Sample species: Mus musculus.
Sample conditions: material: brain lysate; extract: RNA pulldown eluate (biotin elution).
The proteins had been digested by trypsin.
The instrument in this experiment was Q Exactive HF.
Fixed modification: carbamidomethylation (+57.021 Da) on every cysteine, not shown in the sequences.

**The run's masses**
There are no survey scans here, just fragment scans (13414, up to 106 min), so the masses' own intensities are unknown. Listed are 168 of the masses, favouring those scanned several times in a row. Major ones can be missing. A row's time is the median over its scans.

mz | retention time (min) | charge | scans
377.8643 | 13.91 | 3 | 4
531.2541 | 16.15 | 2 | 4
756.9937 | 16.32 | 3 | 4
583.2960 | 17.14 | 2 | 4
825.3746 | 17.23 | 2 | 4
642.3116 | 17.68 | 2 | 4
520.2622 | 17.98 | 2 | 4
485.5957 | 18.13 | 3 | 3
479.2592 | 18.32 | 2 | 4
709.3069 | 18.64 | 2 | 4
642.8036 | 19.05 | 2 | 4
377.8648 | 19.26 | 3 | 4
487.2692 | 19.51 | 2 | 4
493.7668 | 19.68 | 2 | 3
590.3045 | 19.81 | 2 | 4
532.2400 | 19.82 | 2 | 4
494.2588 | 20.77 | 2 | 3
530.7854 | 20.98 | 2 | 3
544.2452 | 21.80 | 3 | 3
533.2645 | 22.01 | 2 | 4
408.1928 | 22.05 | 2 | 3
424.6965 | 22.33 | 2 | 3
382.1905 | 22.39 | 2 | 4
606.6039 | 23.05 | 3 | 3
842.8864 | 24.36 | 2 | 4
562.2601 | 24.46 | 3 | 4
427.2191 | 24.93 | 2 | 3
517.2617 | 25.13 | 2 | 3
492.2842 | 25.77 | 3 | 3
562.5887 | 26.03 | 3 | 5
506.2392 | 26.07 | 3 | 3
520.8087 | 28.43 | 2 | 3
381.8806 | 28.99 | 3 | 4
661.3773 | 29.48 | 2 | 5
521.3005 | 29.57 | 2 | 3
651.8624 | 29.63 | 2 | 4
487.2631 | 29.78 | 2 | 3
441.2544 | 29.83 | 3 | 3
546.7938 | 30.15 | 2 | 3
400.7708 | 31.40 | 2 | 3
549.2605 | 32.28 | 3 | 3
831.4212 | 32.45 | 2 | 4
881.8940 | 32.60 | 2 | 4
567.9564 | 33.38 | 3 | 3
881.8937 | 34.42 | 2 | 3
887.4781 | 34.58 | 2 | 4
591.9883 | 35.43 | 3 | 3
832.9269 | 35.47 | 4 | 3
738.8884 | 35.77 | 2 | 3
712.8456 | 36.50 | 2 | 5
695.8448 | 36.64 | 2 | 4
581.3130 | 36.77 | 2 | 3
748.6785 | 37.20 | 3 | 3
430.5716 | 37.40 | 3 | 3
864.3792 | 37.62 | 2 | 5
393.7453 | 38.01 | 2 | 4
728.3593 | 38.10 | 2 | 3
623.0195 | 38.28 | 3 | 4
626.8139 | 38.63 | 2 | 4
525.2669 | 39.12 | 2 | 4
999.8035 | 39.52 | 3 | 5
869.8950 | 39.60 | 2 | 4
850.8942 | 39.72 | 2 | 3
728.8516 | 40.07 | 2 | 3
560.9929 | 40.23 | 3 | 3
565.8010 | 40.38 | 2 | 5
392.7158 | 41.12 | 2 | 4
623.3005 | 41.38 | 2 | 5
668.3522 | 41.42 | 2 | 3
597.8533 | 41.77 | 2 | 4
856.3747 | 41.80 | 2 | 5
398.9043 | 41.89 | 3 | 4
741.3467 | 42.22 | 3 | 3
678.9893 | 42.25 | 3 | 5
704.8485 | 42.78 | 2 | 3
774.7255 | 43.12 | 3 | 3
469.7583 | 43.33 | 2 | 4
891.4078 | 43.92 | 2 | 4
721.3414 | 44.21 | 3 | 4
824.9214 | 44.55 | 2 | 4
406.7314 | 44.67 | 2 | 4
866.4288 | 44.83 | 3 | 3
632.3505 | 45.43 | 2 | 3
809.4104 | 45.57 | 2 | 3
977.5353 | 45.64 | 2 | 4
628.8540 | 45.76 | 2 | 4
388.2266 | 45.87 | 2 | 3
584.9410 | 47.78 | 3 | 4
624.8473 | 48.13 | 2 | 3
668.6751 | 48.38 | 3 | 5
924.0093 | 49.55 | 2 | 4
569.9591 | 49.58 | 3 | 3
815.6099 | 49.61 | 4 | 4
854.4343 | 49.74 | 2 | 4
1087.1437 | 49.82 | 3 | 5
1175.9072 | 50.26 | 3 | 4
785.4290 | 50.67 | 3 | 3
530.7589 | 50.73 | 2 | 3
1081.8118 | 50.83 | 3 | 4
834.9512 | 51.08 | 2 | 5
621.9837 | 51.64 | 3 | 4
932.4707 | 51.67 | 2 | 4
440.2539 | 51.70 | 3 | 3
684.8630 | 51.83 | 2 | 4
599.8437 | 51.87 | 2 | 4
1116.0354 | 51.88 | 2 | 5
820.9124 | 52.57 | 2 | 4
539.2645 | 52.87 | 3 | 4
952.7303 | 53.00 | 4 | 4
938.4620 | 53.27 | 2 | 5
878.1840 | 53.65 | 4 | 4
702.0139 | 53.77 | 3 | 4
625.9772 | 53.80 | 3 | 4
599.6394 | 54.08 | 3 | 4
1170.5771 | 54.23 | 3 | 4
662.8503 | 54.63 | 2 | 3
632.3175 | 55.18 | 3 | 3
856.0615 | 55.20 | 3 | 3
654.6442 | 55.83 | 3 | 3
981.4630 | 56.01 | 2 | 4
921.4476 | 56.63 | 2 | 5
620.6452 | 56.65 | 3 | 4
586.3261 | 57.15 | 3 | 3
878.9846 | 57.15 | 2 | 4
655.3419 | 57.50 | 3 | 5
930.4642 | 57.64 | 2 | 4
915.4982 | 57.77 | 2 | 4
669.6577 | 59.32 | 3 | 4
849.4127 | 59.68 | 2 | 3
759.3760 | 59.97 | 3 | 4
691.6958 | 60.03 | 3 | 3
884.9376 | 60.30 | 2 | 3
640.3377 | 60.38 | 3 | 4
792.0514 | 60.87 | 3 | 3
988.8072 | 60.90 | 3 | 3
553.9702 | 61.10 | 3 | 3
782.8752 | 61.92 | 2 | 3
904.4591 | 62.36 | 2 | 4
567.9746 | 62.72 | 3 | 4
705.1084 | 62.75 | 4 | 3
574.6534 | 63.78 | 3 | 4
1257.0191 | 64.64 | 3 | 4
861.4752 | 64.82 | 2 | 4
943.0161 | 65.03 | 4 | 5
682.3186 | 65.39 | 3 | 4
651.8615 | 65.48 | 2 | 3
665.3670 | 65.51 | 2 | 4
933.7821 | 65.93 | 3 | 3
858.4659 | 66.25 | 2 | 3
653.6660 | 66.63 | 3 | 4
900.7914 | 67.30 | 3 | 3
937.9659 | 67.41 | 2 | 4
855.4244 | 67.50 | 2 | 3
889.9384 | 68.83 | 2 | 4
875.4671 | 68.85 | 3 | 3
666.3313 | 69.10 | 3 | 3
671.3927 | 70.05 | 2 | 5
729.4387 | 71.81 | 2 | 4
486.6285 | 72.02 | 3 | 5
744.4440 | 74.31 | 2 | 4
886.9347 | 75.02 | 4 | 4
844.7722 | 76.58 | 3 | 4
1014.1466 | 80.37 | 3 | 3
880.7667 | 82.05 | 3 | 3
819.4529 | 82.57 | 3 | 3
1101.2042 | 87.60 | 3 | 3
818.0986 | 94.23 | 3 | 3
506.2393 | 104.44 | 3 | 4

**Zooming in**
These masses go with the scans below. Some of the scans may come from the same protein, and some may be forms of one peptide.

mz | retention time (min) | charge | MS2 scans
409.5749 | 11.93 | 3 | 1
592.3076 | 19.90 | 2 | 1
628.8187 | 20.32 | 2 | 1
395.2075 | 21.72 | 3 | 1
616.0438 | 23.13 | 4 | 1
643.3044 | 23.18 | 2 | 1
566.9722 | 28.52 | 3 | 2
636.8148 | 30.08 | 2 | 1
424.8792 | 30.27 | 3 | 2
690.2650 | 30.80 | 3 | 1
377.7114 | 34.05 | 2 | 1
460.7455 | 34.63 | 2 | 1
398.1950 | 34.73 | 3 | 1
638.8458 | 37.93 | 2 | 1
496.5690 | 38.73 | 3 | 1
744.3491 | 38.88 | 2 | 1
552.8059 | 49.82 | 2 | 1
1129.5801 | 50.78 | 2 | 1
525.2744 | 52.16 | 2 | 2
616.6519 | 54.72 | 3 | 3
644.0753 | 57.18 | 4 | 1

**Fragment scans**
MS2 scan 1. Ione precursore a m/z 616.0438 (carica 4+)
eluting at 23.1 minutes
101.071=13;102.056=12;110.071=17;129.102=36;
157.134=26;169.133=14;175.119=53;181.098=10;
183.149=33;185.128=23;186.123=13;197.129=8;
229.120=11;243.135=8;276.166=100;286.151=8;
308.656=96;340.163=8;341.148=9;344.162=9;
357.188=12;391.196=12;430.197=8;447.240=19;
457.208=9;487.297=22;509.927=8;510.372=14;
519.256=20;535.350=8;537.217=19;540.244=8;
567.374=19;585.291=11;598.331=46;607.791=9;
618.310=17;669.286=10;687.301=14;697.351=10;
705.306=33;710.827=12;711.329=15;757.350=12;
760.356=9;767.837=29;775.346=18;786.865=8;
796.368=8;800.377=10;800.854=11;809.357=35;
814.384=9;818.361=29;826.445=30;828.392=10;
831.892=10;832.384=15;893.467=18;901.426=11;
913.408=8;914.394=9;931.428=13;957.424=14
Possible identities:
* GKEDSSTPVM[Oxidation]KDENTPIPQDTR (confidence 0.99)
Explained peaks:
ion	m/z
imm. Q	101.071
imm. E	102.056
int(PV-CO)	169.133
y1	175.119
b2	186.123
int(PV)	197.129
y2	276.166
y5 2+	308.656
int(PQD)	341.148
int(PVM[Oxidation])	344.162
y3	391.196
b4	430.197
y4	519.256
b7-H2O	687.301
b7	705.306
b13 2+	710.827
b13 2+ iso1	711.329
b14 2+	767.837
b15-H2O 2+	809.357
b15 2+	818.361
y7	826.445
b9	901.426

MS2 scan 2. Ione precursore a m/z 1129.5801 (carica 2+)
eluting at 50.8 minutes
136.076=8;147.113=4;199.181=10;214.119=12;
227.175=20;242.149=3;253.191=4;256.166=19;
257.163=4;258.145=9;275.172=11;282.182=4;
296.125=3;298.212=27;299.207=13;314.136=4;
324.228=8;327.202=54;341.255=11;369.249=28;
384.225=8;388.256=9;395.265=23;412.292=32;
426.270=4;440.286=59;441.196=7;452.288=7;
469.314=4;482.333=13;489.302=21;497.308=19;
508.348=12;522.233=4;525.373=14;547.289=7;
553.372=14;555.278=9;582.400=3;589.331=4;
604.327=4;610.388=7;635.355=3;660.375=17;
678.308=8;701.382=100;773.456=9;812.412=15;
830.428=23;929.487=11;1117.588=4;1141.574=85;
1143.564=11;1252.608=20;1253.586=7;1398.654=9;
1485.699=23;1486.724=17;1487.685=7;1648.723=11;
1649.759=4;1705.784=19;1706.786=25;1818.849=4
Possible identities:
* LLAAALGYSEQPDVEPDTLQK (confidence 0.99)
Explained peaks:
ion	m/z
imm. Y	136.076
y1	147.113
a2	199.181
int(AAA)	214.119
b2	227.175
int(LQ)	242.149
int(LAA)	256.166
y2-H2O	257.163
y2-NH3	258.145
y2	275.172
int(PDT-H2O)	296.125
b3	298.212
int(PDT)	314.136
int(LAAA)	327.202
a4	341.255
b4	369.249
y3	388.256
a5	412.292
b5	440.286
int(PDVE)	441.196
y4	489.302
a6	525.373
b6	553.372
int(PDTLQ)	555.278
a7	582.400
y5	604.327
b7	610.388
y6	701.382
b8	773.456
y7-H2O	812.412
y7	830.428
y8	929.487
b11	1117.588
y10	1141.574
y11-NH3	1252.608
y12	1398.654
y13	1485.699
y15	1705.784
y15 iso1	1706.786

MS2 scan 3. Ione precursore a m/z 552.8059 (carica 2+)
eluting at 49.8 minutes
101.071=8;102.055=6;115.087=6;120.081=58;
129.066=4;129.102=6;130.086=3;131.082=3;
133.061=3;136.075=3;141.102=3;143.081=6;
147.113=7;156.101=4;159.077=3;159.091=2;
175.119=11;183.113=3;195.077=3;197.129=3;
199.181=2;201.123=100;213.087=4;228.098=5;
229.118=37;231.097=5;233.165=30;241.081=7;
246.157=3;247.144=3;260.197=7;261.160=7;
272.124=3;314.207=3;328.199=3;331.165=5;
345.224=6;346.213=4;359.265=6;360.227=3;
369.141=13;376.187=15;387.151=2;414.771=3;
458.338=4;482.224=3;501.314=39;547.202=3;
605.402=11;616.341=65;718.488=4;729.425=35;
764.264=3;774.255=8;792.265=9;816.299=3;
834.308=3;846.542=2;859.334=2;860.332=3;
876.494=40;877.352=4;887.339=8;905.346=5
Possible identities:
* DIFIDGVVAR (confidence 0.99)
Explained peaks:
ion	m/z
imm. F	120.081
y1	175.119
a2	201.123
b2	229.118
int(IF-CO)	233.165
y2	246.157
int(IF)	261.160
int(DGV)	272.124
y3-NH3	328.199
y3	345.224
b3	376.187
y5	501.314
y6	616.341
y7	729.425
y8	876.494

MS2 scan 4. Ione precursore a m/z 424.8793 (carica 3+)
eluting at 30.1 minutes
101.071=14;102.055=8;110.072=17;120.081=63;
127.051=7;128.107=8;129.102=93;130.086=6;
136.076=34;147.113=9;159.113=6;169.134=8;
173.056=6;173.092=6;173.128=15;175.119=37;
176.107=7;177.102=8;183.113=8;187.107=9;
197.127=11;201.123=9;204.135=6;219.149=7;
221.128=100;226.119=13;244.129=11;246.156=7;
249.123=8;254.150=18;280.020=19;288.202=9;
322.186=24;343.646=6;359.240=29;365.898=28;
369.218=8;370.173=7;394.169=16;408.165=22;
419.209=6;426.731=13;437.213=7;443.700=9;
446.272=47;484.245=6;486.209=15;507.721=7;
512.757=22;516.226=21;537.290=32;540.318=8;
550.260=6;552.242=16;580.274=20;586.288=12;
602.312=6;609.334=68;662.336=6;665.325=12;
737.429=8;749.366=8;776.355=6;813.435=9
Possible identities:
* TFGDDKYSLAR (confidence 0.99)
Explained peaks:
ion	m/z
imm. F	120.081
imm. Y	136.076
int(GD)	173.056
int(SL-CO)	173.128
y1	175.119
int(SL-H2O)	183.113
int(SL)	201.123
a2	221.128
int(DK)	244.129
y2	246.156
b2	249.123
y3	359.240
y6 2+	369.218
y7 2+	426.731
y4	446.272
y8 2+	484.245
y9 2+	512.757
y10 2+	586.288
y5	609.334
y6	737.429

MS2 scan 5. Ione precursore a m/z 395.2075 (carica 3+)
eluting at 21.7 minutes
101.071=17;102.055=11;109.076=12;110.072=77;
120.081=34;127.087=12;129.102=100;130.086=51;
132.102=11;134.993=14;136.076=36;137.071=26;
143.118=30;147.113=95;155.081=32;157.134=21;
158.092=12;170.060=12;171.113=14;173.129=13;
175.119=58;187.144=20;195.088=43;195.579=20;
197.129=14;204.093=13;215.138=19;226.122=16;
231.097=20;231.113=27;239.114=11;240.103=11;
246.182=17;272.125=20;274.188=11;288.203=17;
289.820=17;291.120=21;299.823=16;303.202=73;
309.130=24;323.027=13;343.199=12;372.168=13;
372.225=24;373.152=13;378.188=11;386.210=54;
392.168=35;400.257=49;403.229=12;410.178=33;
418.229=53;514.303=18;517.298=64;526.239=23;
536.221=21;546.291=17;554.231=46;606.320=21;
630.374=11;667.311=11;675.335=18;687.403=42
Possible identities:
* HGNTSGLVDGVK (confidence 0.99)
Explained peaks:
ion	m/z
imm. H	110.072
y1-H2O	129.102
y1-NH3	130.086
int(GL-CO)	143.118
y1	147.113
int(GL)	171.113
b2	195.088
b5-H2O 2+	240.103
y2	246.182
int(VDG)	272.125
b3-H2O	291.120
y3	303.202
b3	309.130
b4-H2O	392.168
b4	410.178
y4	418.229
y5	517.298
a6	526.239
b6-H2O	536.221
b6	554.231
b7	667.311
y7	687.403

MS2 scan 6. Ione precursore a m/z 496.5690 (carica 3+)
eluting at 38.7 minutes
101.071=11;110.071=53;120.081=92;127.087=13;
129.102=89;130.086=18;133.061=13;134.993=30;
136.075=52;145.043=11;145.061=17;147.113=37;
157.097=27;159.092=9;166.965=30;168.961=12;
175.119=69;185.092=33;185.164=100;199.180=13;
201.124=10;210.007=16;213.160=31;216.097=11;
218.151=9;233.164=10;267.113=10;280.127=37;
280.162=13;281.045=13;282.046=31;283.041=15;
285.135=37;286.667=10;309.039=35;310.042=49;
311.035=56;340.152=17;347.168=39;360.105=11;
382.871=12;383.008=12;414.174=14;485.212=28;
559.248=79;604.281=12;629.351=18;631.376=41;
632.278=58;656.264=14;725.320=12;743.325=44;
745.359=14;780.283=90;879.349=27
Possible identities:
* FHEAFIPSPDGDR (confidence 0.99)
Explained peaks:
ion	m/z
imm. H	110.071
imm. F	120.081
y1	175.119
y5 2+	280.127
b2	285.135
y3	347.168
b3	414.174
b4	485.212
y5	559.248
b5	632.278
y7-H2O	725.320
y7	743.325
b6	745.359

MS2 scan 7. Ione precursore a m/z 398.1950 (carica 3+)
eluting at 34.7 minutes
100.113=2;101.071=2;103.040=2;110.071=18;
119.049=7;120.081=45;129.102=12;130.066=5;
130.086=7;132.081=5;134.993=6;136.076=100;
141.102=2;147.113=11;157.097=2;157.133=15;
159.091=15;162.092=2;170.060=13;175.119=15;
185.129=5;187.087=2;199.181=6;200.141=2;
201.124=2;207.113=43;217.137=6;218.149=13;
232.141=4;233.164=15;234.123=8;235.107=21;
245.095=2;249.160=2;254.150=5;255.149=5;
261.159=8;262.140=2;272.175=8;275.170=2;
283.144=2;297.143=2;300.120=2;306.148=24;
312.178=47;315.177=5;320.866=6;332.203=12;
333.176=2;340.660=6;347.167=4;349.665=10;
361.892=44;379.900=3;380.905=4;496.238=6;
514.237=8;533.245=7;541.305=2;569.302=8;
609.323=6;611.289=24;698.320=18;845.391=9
Possible identities:
* YALFSPSDHR (confidence 0.99)
Explained peaks:
ion	m/z
imm. H	110.071
imm. F	120.081
imm. Y	136.076
int(AL-CO)	157.133
y1	175.119
int(AL)	185.129
a2	207.113
int(LF-CO)	233.164
b2	235.107
int(LF)	261.159
y5-H2O 2+	297.143
int(PSD)	300.120
y5 2+	306.148
y2	312.178
y6-H2O 2+	340.660
y6 2+	349.665
y4	514.237
y5	611.289
y6	698.320
y7	845.391

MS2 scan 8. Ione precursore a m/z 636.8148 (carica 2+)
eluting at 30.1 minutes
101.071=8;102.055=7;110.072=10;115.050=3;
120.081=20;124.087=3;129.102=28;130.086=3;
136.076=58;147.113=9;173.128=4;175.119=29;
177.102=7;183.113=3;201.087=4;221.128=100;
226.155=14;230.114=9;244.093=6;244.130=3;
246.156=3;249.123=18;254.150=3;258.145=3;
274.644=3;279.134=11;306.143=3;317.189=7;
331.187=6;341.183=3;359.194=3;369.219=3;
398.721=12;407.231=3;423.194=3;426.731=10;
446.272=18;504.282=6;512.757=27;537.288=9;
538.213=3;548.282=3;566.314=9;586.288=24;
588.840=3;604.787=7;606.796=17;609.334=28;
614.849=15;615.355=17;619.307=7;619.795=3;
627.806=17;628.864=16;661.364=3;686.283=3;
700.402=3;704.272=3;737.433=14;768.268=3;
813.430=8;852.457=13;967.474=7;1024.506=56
Same neutral mass as scan 4, at another charge and at about the same time. The peaks in common include that scan's y2, y4, y5, y6, y6 2+, y7 2+, y9 2+ and y10 2+.
Possible identities:
* TFGDDKYSLAR (confidence 0.99)
Explained peaks:
ion	m/z
imm. F	120.081
imm. Y	136.076
y1	175.119
a2	221.128
int(DK)	244.130
y2	246.156
b2	249.123
b3	306.143
y6 2+	369.219
y7 2+	426.731
y4	446.272
y9 2+	512.757
y10 2+	586.288
y5	609.334
prec-H2O 2+	627.806
y6	737.433
y7	852.457
y9	1024.506

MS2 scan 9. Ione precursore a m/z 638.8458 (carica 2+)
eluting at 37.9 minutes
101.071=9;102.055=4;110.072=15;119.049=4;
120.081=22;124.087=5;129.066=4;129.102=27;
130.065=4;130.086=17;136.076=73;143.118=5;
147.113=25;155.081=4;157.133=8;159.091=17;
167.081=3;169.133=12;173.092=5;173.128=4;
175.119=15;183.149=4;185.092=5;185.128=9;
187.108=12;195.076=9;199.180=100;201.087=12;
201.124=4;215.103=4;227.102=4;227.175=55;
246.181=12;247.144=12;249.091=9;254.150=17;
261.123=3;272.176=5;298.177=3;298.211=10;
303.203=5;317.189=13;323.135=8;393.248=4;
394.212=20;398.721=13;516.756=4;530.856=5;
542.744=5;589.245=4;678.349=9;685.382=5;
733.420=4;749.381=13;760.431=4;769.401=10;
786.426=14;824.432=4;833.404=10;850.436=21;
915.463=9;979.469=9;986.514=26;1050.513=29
Possible identities:
* LLAETADM[Oxidation]IGVK (confidence 0.99)
Explained peaks:
ion	m/z
imm. E	102.055
y1-H2O	129.102
y1-NH3	130.086
y1	147.113
a2	199.180
b2	227.175
y2	246.181
b3	298.211
y3	303.203
y10-H2O 2+	516.756
y6	678.349
y7	749.381
y8-NH3	833.404
y8	850.436
y9	979.469
y10-CH4SO	986.514
y10	1050.513

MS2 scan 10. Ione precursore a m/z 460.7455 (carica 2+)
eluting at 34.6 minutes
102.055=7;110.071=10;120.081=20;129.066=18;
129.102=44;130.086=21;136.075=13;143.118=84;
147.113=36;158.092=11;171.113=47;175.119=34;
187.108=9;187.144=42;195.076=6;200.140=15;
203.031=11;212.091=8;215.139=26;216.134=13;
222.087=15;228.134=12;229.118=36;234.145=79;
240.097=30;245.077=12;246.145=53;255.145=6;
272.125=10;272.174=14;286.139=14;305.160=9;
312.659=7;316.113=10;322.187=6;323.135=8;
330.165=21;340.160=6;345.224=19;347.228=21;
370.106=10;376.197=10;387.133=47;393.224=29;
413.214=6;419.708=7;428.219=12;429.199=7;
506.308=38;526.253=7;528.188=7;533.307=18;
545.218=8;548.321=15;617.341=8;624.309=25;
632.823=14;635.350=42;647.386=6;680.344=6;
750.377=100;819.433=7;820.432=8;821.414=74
Possible identities:
* VADEIAFR (confidence 0.99)
Explained peaks:
ion	m/z
imm. E	102.055
imm. F	120.081
a2	143.118
y1-NH3	158.092
b2	171.113
y1	175.119
b3	286.139
y2-NH3	305.160
int(ADE)	316.113
y2	322.187
y3-NH3	376.197
y3	393.224
int(ADEI)	429.199
y4	506.308
y5-H2O	617.341
y5	635.350
y6	750.377
y7	821.414

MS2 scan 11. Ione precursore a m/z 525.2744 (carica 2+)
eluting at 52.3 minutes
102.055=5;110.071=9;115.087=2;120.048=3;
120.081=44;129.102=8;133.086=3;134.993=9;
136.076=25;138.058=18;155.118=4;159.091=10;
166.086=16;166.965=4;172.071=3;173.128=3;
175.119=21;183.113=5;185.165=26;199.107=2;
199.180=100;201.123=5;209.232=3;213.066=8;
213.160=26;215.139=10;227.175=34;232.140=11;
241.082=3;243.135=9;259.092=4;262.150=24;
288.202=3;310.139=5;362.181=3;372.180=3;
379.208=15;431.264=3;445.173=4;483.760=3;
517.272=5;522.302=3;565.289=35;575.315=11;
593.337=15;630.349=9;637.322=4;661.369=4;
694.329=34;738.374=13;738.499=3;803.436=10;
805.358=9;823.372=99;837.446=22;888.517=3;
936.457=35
Possible identities:
* ILEEWFGR (confidence 0.99)
Explained peaks:
ion	m/z
imm. E	102.055
imm. F	120.081
imm. W	159.091
y1	175.119
a2	199.180
int(LE-CO)	215.139
b2	227.175
y2	232.140
int(EE-H2O)	241.082
int(LE)	243.135
int(EE)	259.092
y3-NH3	362.181
y3	379.208
int(EEW)	445.173
y4	565.289
y5	694.329
y6-H2O	805.358
y6	823.372
y7	936.457

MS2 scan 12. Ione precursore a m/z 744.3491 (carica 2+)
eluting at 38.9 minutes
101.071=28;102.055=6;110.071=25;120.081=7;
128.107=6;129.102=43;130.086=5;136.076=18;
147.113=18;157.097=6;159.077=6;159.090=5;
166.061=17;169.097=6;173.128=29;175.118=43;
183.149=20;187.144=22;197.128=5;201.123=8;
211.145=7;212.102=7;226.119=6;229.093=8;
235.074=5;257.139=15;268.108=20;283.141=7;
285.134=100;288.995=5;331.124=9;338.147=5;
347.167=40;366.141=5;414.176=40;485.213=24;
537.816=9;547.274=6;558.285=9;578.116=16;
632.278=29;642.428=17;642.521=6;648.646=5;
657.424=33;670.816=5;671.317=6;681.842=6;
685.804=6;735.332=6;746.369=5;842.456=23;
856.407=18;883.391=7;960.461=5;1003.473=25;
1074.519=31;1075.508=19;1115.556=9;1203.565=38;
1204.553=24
The same neutral mass as scan 6, at another charge and at about the same time. Shared peaks include scan 6's b2, b3, b4, b5, y1 and y3.
Possible identities:
* FHEAFIPSPDGDR (confidence 0.99)
Explained peaks:
ion	m/z
imm. E	102.055
imm. H	110.071
imm. F	120.081
y1	175.118
int(IP-CO)	183.149
int(IP)	211.145
a2	257.139
b2	285.134
int(HEA)	338.147
y3	347.167
b3	414.176
b4	485.213
b5	632.278
y12 2+	670.816
y12 2+ iso1	671.317
prec-H2O 2+	735.332
y8	856.407
y9	1003.473
y10	1074.519
y11	1203.565

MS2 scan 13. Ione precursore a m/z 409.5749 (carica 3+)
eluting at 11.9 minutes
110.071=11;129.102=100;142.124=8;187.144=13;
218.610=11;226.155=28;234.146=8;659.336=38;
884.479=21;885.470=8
Possible identities:
* KPQQKEDILK (confidence 0.60)
* anything else (confidence 0.40)
Explained peaks:
ion	m/z
y1-H2O	129.102
y3 2+	187.144
b2	226.155

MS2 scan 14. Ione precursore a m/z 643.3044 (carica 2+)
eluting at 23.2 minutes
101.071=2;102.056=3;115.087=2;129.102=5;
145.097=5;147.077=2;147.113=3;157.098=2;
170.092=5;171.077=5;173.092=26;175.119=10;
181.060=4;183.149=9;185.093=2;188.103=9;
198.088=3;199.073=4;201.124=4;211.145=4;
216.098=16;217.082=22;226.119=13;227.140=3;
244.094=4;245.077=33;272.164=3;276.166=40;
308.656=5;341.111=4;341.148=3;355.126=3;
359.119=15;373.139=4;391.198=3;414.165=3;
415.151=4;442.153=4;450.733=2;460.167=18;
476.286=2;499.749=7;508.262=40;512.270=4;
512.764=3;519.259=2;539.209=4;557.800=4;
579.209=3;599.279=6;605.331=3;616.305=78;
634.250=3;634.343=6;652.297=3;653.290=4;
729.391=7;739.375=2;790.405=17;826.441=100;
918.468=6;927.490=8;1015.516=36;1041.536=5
Against scan 1, the neutral mass is about 1175.55 Da lighter. The peaks in common include that scan's y1, y2, y3, y5 2+ and y7.
Possible identities:
* DENTPIPQDTR (confidence 0.99)
Explained peaks:
ion	m/z
imm. Q	101.071
imm. E	102.056
y1	175.119
int(PI-CO)	183.149
int(NT-CO)	188.103
int(NT-H2O)	198.088
int(PI)	211.145
int(NT)	216.098
a2	217.082
int(PQ)	226.119
int(EN)	244.094
b2	245.077
y2	276.166
y5 2+	308.656
b3-H2O	341.111
int(PQD)	341.148
b3	359.119
y3	391.198
b4-H2O	442.153
b4	460.167
y9-H2O 2+	512.270
b5-H2O	539.209
y5-NH3	599.279
y5	616.305
b6-H2O	652.297
y6	729.391
y7	826.441
y8	927.490
y9	1041.536
Apparently also in the isolation window: TAVPQGQETLSR [z=2] - b2 173.092, y4 476.286, y7 790.405, y8 918.468, y9 1015.516

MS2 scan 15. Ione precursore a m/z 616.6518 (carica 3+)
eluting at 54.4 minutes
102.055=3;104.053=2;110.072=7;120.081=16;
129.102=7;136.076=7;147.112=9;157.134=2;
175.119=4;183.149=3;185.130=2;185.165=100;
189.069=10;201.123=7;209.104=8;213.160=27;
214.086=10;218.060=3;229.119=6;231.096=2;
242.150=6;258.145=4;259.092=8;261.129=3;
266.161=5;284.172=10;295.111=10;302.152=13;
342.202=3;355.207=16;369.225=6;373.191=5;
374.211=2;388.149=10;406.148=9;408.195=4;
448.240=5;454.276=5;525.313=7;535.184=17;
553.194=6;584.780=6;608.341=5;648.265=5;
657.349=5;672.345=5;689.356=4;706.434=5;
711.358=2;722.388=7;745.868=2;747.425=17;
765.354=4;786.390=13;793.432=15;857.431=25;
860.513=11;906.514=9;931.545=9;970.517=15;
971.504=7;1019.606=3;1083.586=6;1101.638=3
Possible identities:
* LVEEFM[Oxidation]LLANM[Oxidation]AVAHK (confidence 0.99)
Explained peaks:
ion	m/z
imm. E	102.055
imm. M	104.053
imm. H	110.072
imm. F	120.081
y1-H2O	129.102
y1	147.112
int(LA-CO)	157.134
int(LA)	185.130
a2	185.165
int(VE-CO)	201.123
int(AH)	209.104
b2	213.160
int(VE)	229.119
int(EE-CO)	231.096
int(AVA)	242.150
int(EE)	259.092
int(M[Oxidation]L)	261.129
y2-H2O	266.161
y2	284.172
int(FM[Oxidation])	295.111
b3	342.202
y3	355.207
int(M[Oxidation]LL)	374.211
int(FM[Oxidation]L)	408.195
y4	454.276
y5	525.313
int(EEFM[Oxidation])	553.194
y12-CH4SO 2+	657.349
y6	672.345
y12 2+	689.356
b6	765.354
y7	786.390
y8-CH4SO	793.432
y8	857.431
y9-CH4SO	906.514
y9	970.517
y10	1083.586

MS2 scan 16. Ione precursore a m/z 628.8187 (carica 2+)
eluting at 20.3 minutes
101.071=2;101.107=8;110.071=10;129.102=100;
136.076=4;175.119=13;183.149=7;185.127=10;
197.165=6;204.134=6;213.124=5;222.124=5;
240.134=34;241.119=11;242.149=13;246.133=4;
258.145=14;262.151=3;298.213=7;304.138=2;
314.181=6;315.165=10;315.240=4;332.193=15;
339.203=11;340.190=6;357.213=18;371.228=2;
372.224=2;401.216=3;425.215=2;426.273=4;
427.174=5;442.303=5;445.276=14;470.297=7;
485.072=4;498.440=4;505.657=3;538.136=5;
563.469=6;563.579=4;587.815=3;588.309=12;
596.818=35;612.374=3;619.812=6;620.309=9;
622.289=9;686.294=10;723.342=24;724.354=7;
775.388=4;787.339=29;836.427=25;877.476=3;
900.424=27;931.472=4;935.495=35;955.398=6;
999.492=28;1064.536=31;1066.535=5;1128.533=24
Possible identities:
* KEVLTNM[Oxidation]YSR (confidence 0.99)
Explained peaks:
ion	m/z
a1	101.107
imm. Y	136.076
y1	175.119
b2-H2O	240.134
b2-NH3	241.119
b2	258.145
y2	262.151
b3-H2O	339.203
b3-NH3	340.190
b3	357.213
y3	425.215
a4	442.303
b4	470.297
prec-CH4SO 2+	596.818
prec-H2O 2+	619.812
prec-NH3 2+	620.309
y5	686.294
y6-CH4SO	723.342
y6	787.339
y7-CH4SO	836.427
y7	900.424
y8-CH4SO	935.495
y8	999.492
y9-CH4SO	1064.536
y9	1128.533

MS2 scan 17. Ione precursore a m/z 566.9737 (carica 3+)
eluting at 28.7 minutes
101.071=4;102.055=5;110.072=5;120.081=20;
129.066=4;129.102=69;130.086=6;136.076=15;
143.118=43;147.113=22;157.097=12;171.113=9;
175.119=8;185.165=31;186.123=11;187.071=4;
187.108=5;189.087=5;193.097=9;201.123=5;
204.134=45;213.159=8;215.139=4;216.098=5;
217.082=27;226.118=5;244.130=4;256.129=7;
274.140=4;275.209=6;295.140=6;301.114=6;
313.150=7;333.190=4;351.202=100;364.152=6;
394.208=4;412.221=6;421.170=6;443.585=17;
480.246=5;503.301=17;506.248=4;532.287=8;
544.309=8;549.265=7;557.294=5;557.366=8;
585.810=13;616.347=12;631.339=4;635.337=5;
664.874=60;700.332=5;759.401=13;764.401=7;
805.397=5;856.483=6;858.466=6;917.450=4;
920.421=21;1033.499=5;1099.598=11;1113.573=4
Possible identities:
* GVSSVVGPSAVGASPGDKK (confidence 0.99)
Explained peaks:
ion	m/z
a2	129.102
y1-NH3	130.086
y1	147.113
b2	157.097
y3-NH3 2+	187.108
int(GAS)	216.098
b3-H2O	226.118
b3	244.130
int(PSA)	256.129
int(VSS)	274.140
y2	275.209
b4-H2O	313.150
b5-H2O	412.221
y5	544.309
y12 2+	557.294
y13 2+	585.810
y6	631.339
y14 2+	635.337
y8	759.401
y9	858.466
y12	1113.573

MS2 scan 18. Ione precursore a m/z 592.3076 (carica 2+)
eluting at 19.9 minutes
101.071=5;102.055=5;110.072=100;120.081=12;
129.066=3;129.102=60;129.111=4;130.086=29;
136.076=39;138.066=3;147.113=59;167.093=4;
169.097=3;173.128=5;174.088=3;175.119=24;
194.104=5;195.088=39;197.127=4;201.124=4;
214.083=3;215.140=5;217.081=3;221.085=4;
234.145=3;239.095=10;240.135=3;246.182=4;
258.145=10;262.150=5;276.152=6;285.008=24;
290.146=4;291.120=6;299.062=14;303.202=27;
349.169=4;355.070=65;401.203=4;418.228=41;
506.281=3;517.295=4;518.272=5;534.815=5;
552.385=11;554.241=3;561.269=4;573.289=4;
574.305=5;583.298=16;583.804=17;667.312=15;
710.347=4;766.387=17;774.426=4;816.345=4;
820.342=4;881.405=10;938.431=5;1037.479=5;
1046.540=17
Same neutral mass as scan 5, at another charge, but 2 min earlier. The peaks in common include that scan's b2, b6, b7, y1, y2, y3, y4 and y5.
Possible identities:
* HGNTSGLVDGVK (confidence 0.99)
Explained peaks:
ion	m/z
imm. H	110.072
y1-H2O	129.102
y1-NH3	130.086
y1	147.113
a2	167.093
b2	195.088
int(SGL-H2O)	240.135
y2	246.182
int(SGL)	258.145
b3-H2O	291.120
y3	303.202
y4-NH3	401.203
y4	418.228
y5	517.295
b6	554.241
prec-H2O 2+	583.298
prec-NH3 2+	583.804
b7	667.312
b8	766.387
y8	774.426
b9	881.405
b10	938.431
y11	1046.540

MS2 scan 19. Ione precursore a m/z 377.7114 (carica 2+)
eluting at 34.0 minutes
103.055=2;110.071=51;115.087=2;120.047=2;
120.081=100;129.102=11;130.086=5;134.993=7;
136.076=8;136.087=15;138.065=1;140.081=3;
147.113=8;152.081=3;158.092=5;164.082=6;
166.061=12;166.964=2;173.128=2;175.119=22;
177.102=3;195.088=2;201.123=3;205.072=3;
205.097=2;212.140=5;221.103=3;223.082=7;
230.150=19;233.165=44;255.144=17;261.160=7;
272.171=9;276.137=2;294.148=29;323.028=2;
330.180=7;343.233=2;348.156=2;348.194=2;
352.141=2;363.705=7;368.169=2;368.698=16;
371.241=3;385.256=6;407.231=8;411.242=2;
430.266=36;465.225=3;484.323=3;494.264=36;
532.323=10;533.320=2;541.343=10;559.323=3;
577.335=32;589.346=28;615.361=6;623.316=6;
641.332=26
Possible identities: none found

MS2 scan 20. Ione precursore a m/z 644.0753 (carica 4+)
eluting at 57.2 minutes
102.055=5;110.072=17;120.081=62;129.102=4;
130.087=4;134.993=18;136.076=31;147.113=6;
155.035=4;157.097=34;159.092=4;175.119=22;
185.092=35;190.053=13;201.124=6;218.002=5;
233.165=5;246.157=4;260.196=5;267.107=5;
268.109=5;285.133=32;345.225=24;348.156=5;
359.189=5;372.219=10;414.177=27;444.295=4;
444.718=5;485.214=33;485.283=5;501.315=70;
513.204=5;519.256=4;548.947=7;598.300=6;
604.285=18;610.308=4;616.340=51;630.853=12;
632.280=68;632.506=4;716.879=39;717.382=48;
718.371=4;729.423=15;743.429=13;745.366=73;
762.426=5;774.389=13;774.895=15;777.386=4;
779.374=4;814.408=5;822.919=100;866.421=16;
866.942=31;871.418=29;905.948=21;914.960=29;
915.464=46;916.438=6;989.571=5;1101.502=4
Compared with scan 6, the neutral mass is about 1085.59 Da heavier. Shared peaks include that scan's b2, b3, b4, b5, b6 and y1. Shifted by that mass, divided by the ion's charge: scan 6's y5 2+ to 822.919 (y15 2+ here).
Possible identities:
* FHEAFIPSPDGDRDIFIDGVVAR (confidence 0.99)
Explained peaks:
ion	m/z
imm. E	102.055
imm. H	110.072
imm. F	120.081
int(GV-CO)	129.102
int(GV)	157.097
y1	175.119
int(PS)	185.092
y2	246.157
int(HE)	267.107
b2	285.133
y3	345.225
int(EAF)	348.156
b3	414.177
y4	444.295
b4	485.214
y5	501.315
y15 3+	548.947
a5	604.285
y17 3+	610.308
y6	616.340
y11 2+	630.853
b5	632.280
y13 2+	716.879
y13 2+ iso1	717.382
y7	729.423
b6	745.366
y14 2+	774.389
y14 2+ iso1	774.895
y15-NH3 2+	814.408
y15 2+	822.919
y17-H2O 2+	905.948
y17 2+	914.960
y17 2+ iso1	915.464
y9	989.571

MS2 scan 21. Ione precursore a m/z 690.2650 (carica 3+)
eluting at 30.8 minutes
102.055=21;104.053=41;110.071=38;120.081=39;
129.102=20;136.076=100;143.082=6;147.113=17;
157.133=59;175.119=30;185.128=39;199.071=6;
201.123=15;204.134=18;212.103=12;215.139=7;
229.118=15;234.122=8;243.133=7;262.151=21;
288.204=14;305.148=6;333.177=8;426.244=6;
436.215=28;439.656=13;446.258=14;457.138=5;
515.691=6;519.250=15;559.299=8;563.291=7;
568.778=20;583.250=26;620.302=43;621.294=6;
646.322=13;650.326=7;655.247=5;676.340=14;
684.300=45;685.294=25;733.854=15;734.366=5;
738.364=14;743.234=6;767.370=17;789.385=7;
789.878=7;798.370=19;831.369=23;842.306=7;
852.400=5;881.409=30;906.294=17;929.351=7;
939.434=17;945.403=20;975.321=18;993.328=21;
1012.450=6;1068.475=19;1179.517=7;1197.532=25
Possible identities:
* GGHM[Oxidation]DDGGYSMNFTM[Oxidation]SSSR (confidence 0.99)
Explained peaks:
ion	m/z
imm. M	104.053
imm. H	110.071
imm. F	120.081
imm. Y	136.076
y1	175.119
y2	262.151
y4	436.215
y5-CH4SO	519.250
y5	583.250
y6-CH4SO	620.302
y6	684.300
b8	743.234
y7-CH4SO	767.370
y7	831.369
b9-CH4SO	842.306
y8-CH4SO	881.409
b9	906.294
y8	945.403
b10-H2O	975.321
b10	993.328
y9-CH4SO	1012.450

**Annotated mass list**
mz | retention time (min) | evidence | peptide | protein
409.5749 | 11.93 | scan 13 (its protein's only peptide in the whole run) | KPQQKEDILK (uncertain) | Dmd, if the peptide is right (rests on one peptide)
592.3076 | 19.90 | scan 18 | HGNTSGLVDGVK | Dis3l2
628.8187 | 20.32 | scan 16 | KEVLTNM[Oxidation]YSR | Dis3l2
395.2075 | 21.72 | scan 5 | HGNTSGLVDGVK | Dis3l2
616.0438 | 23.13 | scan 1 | GKEDSSTPVM[Oxidation]KDENTPIPQDTR | Dis3l2
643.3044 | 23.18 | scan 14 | DENTPIPQDTR | Dis3l2
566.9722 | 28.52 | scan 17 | GVSSVVGPSAVGASPGDKK | Dis3l2
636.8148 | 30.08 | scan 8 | TFGDDKYSLAR | Dis3l2
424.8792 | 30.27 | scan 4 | TFGDDKYSLAR | Dis3l2
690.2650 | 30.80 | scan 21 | GGHM[Oxidation]DDGGYSMNFTM[Oxidation]SSSR | Rbmx
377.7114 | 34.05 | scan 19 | not assigned | -
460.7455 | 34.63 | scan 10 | VADEIAFR | Phax
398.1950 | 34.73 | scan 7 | YALFSPSDHR | Dis3l2
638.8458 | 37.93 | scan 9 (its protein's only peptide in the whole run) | LLAETADM[Oxidation]IGVK | Cabp1 (rests on one peptide)
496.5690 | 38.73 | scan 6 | FHEAFIPSPDGDR | Dis3l2
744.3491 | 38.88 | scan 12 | FHEAFIPSPDGDR | Dis3l2
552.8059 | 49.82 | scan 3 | DIFIDGVVAR | Dis3l2
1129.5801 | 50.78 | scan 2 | LLAAALGYSEQPDVEPDTLQK | Dis3l2
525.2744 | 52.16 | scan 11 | ILEEWFGR | Dis3l2
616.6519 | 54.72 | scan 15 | LVEEFM[Oxidation]LLANM[Oxidation]AVAHK | Dis3l2
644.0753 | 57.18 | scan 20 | FHEAFIPSPDGDRDIFIDGVVAR | Dis3l2

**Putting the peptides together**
- Scans 1, 2, 3, 4, 5, 6, 7, 8, 11, 12, 14, 15, 16, 17, 18 and 20: 13 peptides of DIS3-like exonuclease 2 (Dis3l2, Q8CI75). These scans cover residues 18-36, 80-102, 178-189, 199-220, 263-272, 474-481, 579-594, 645-665 and 712-732 of its 870 residues.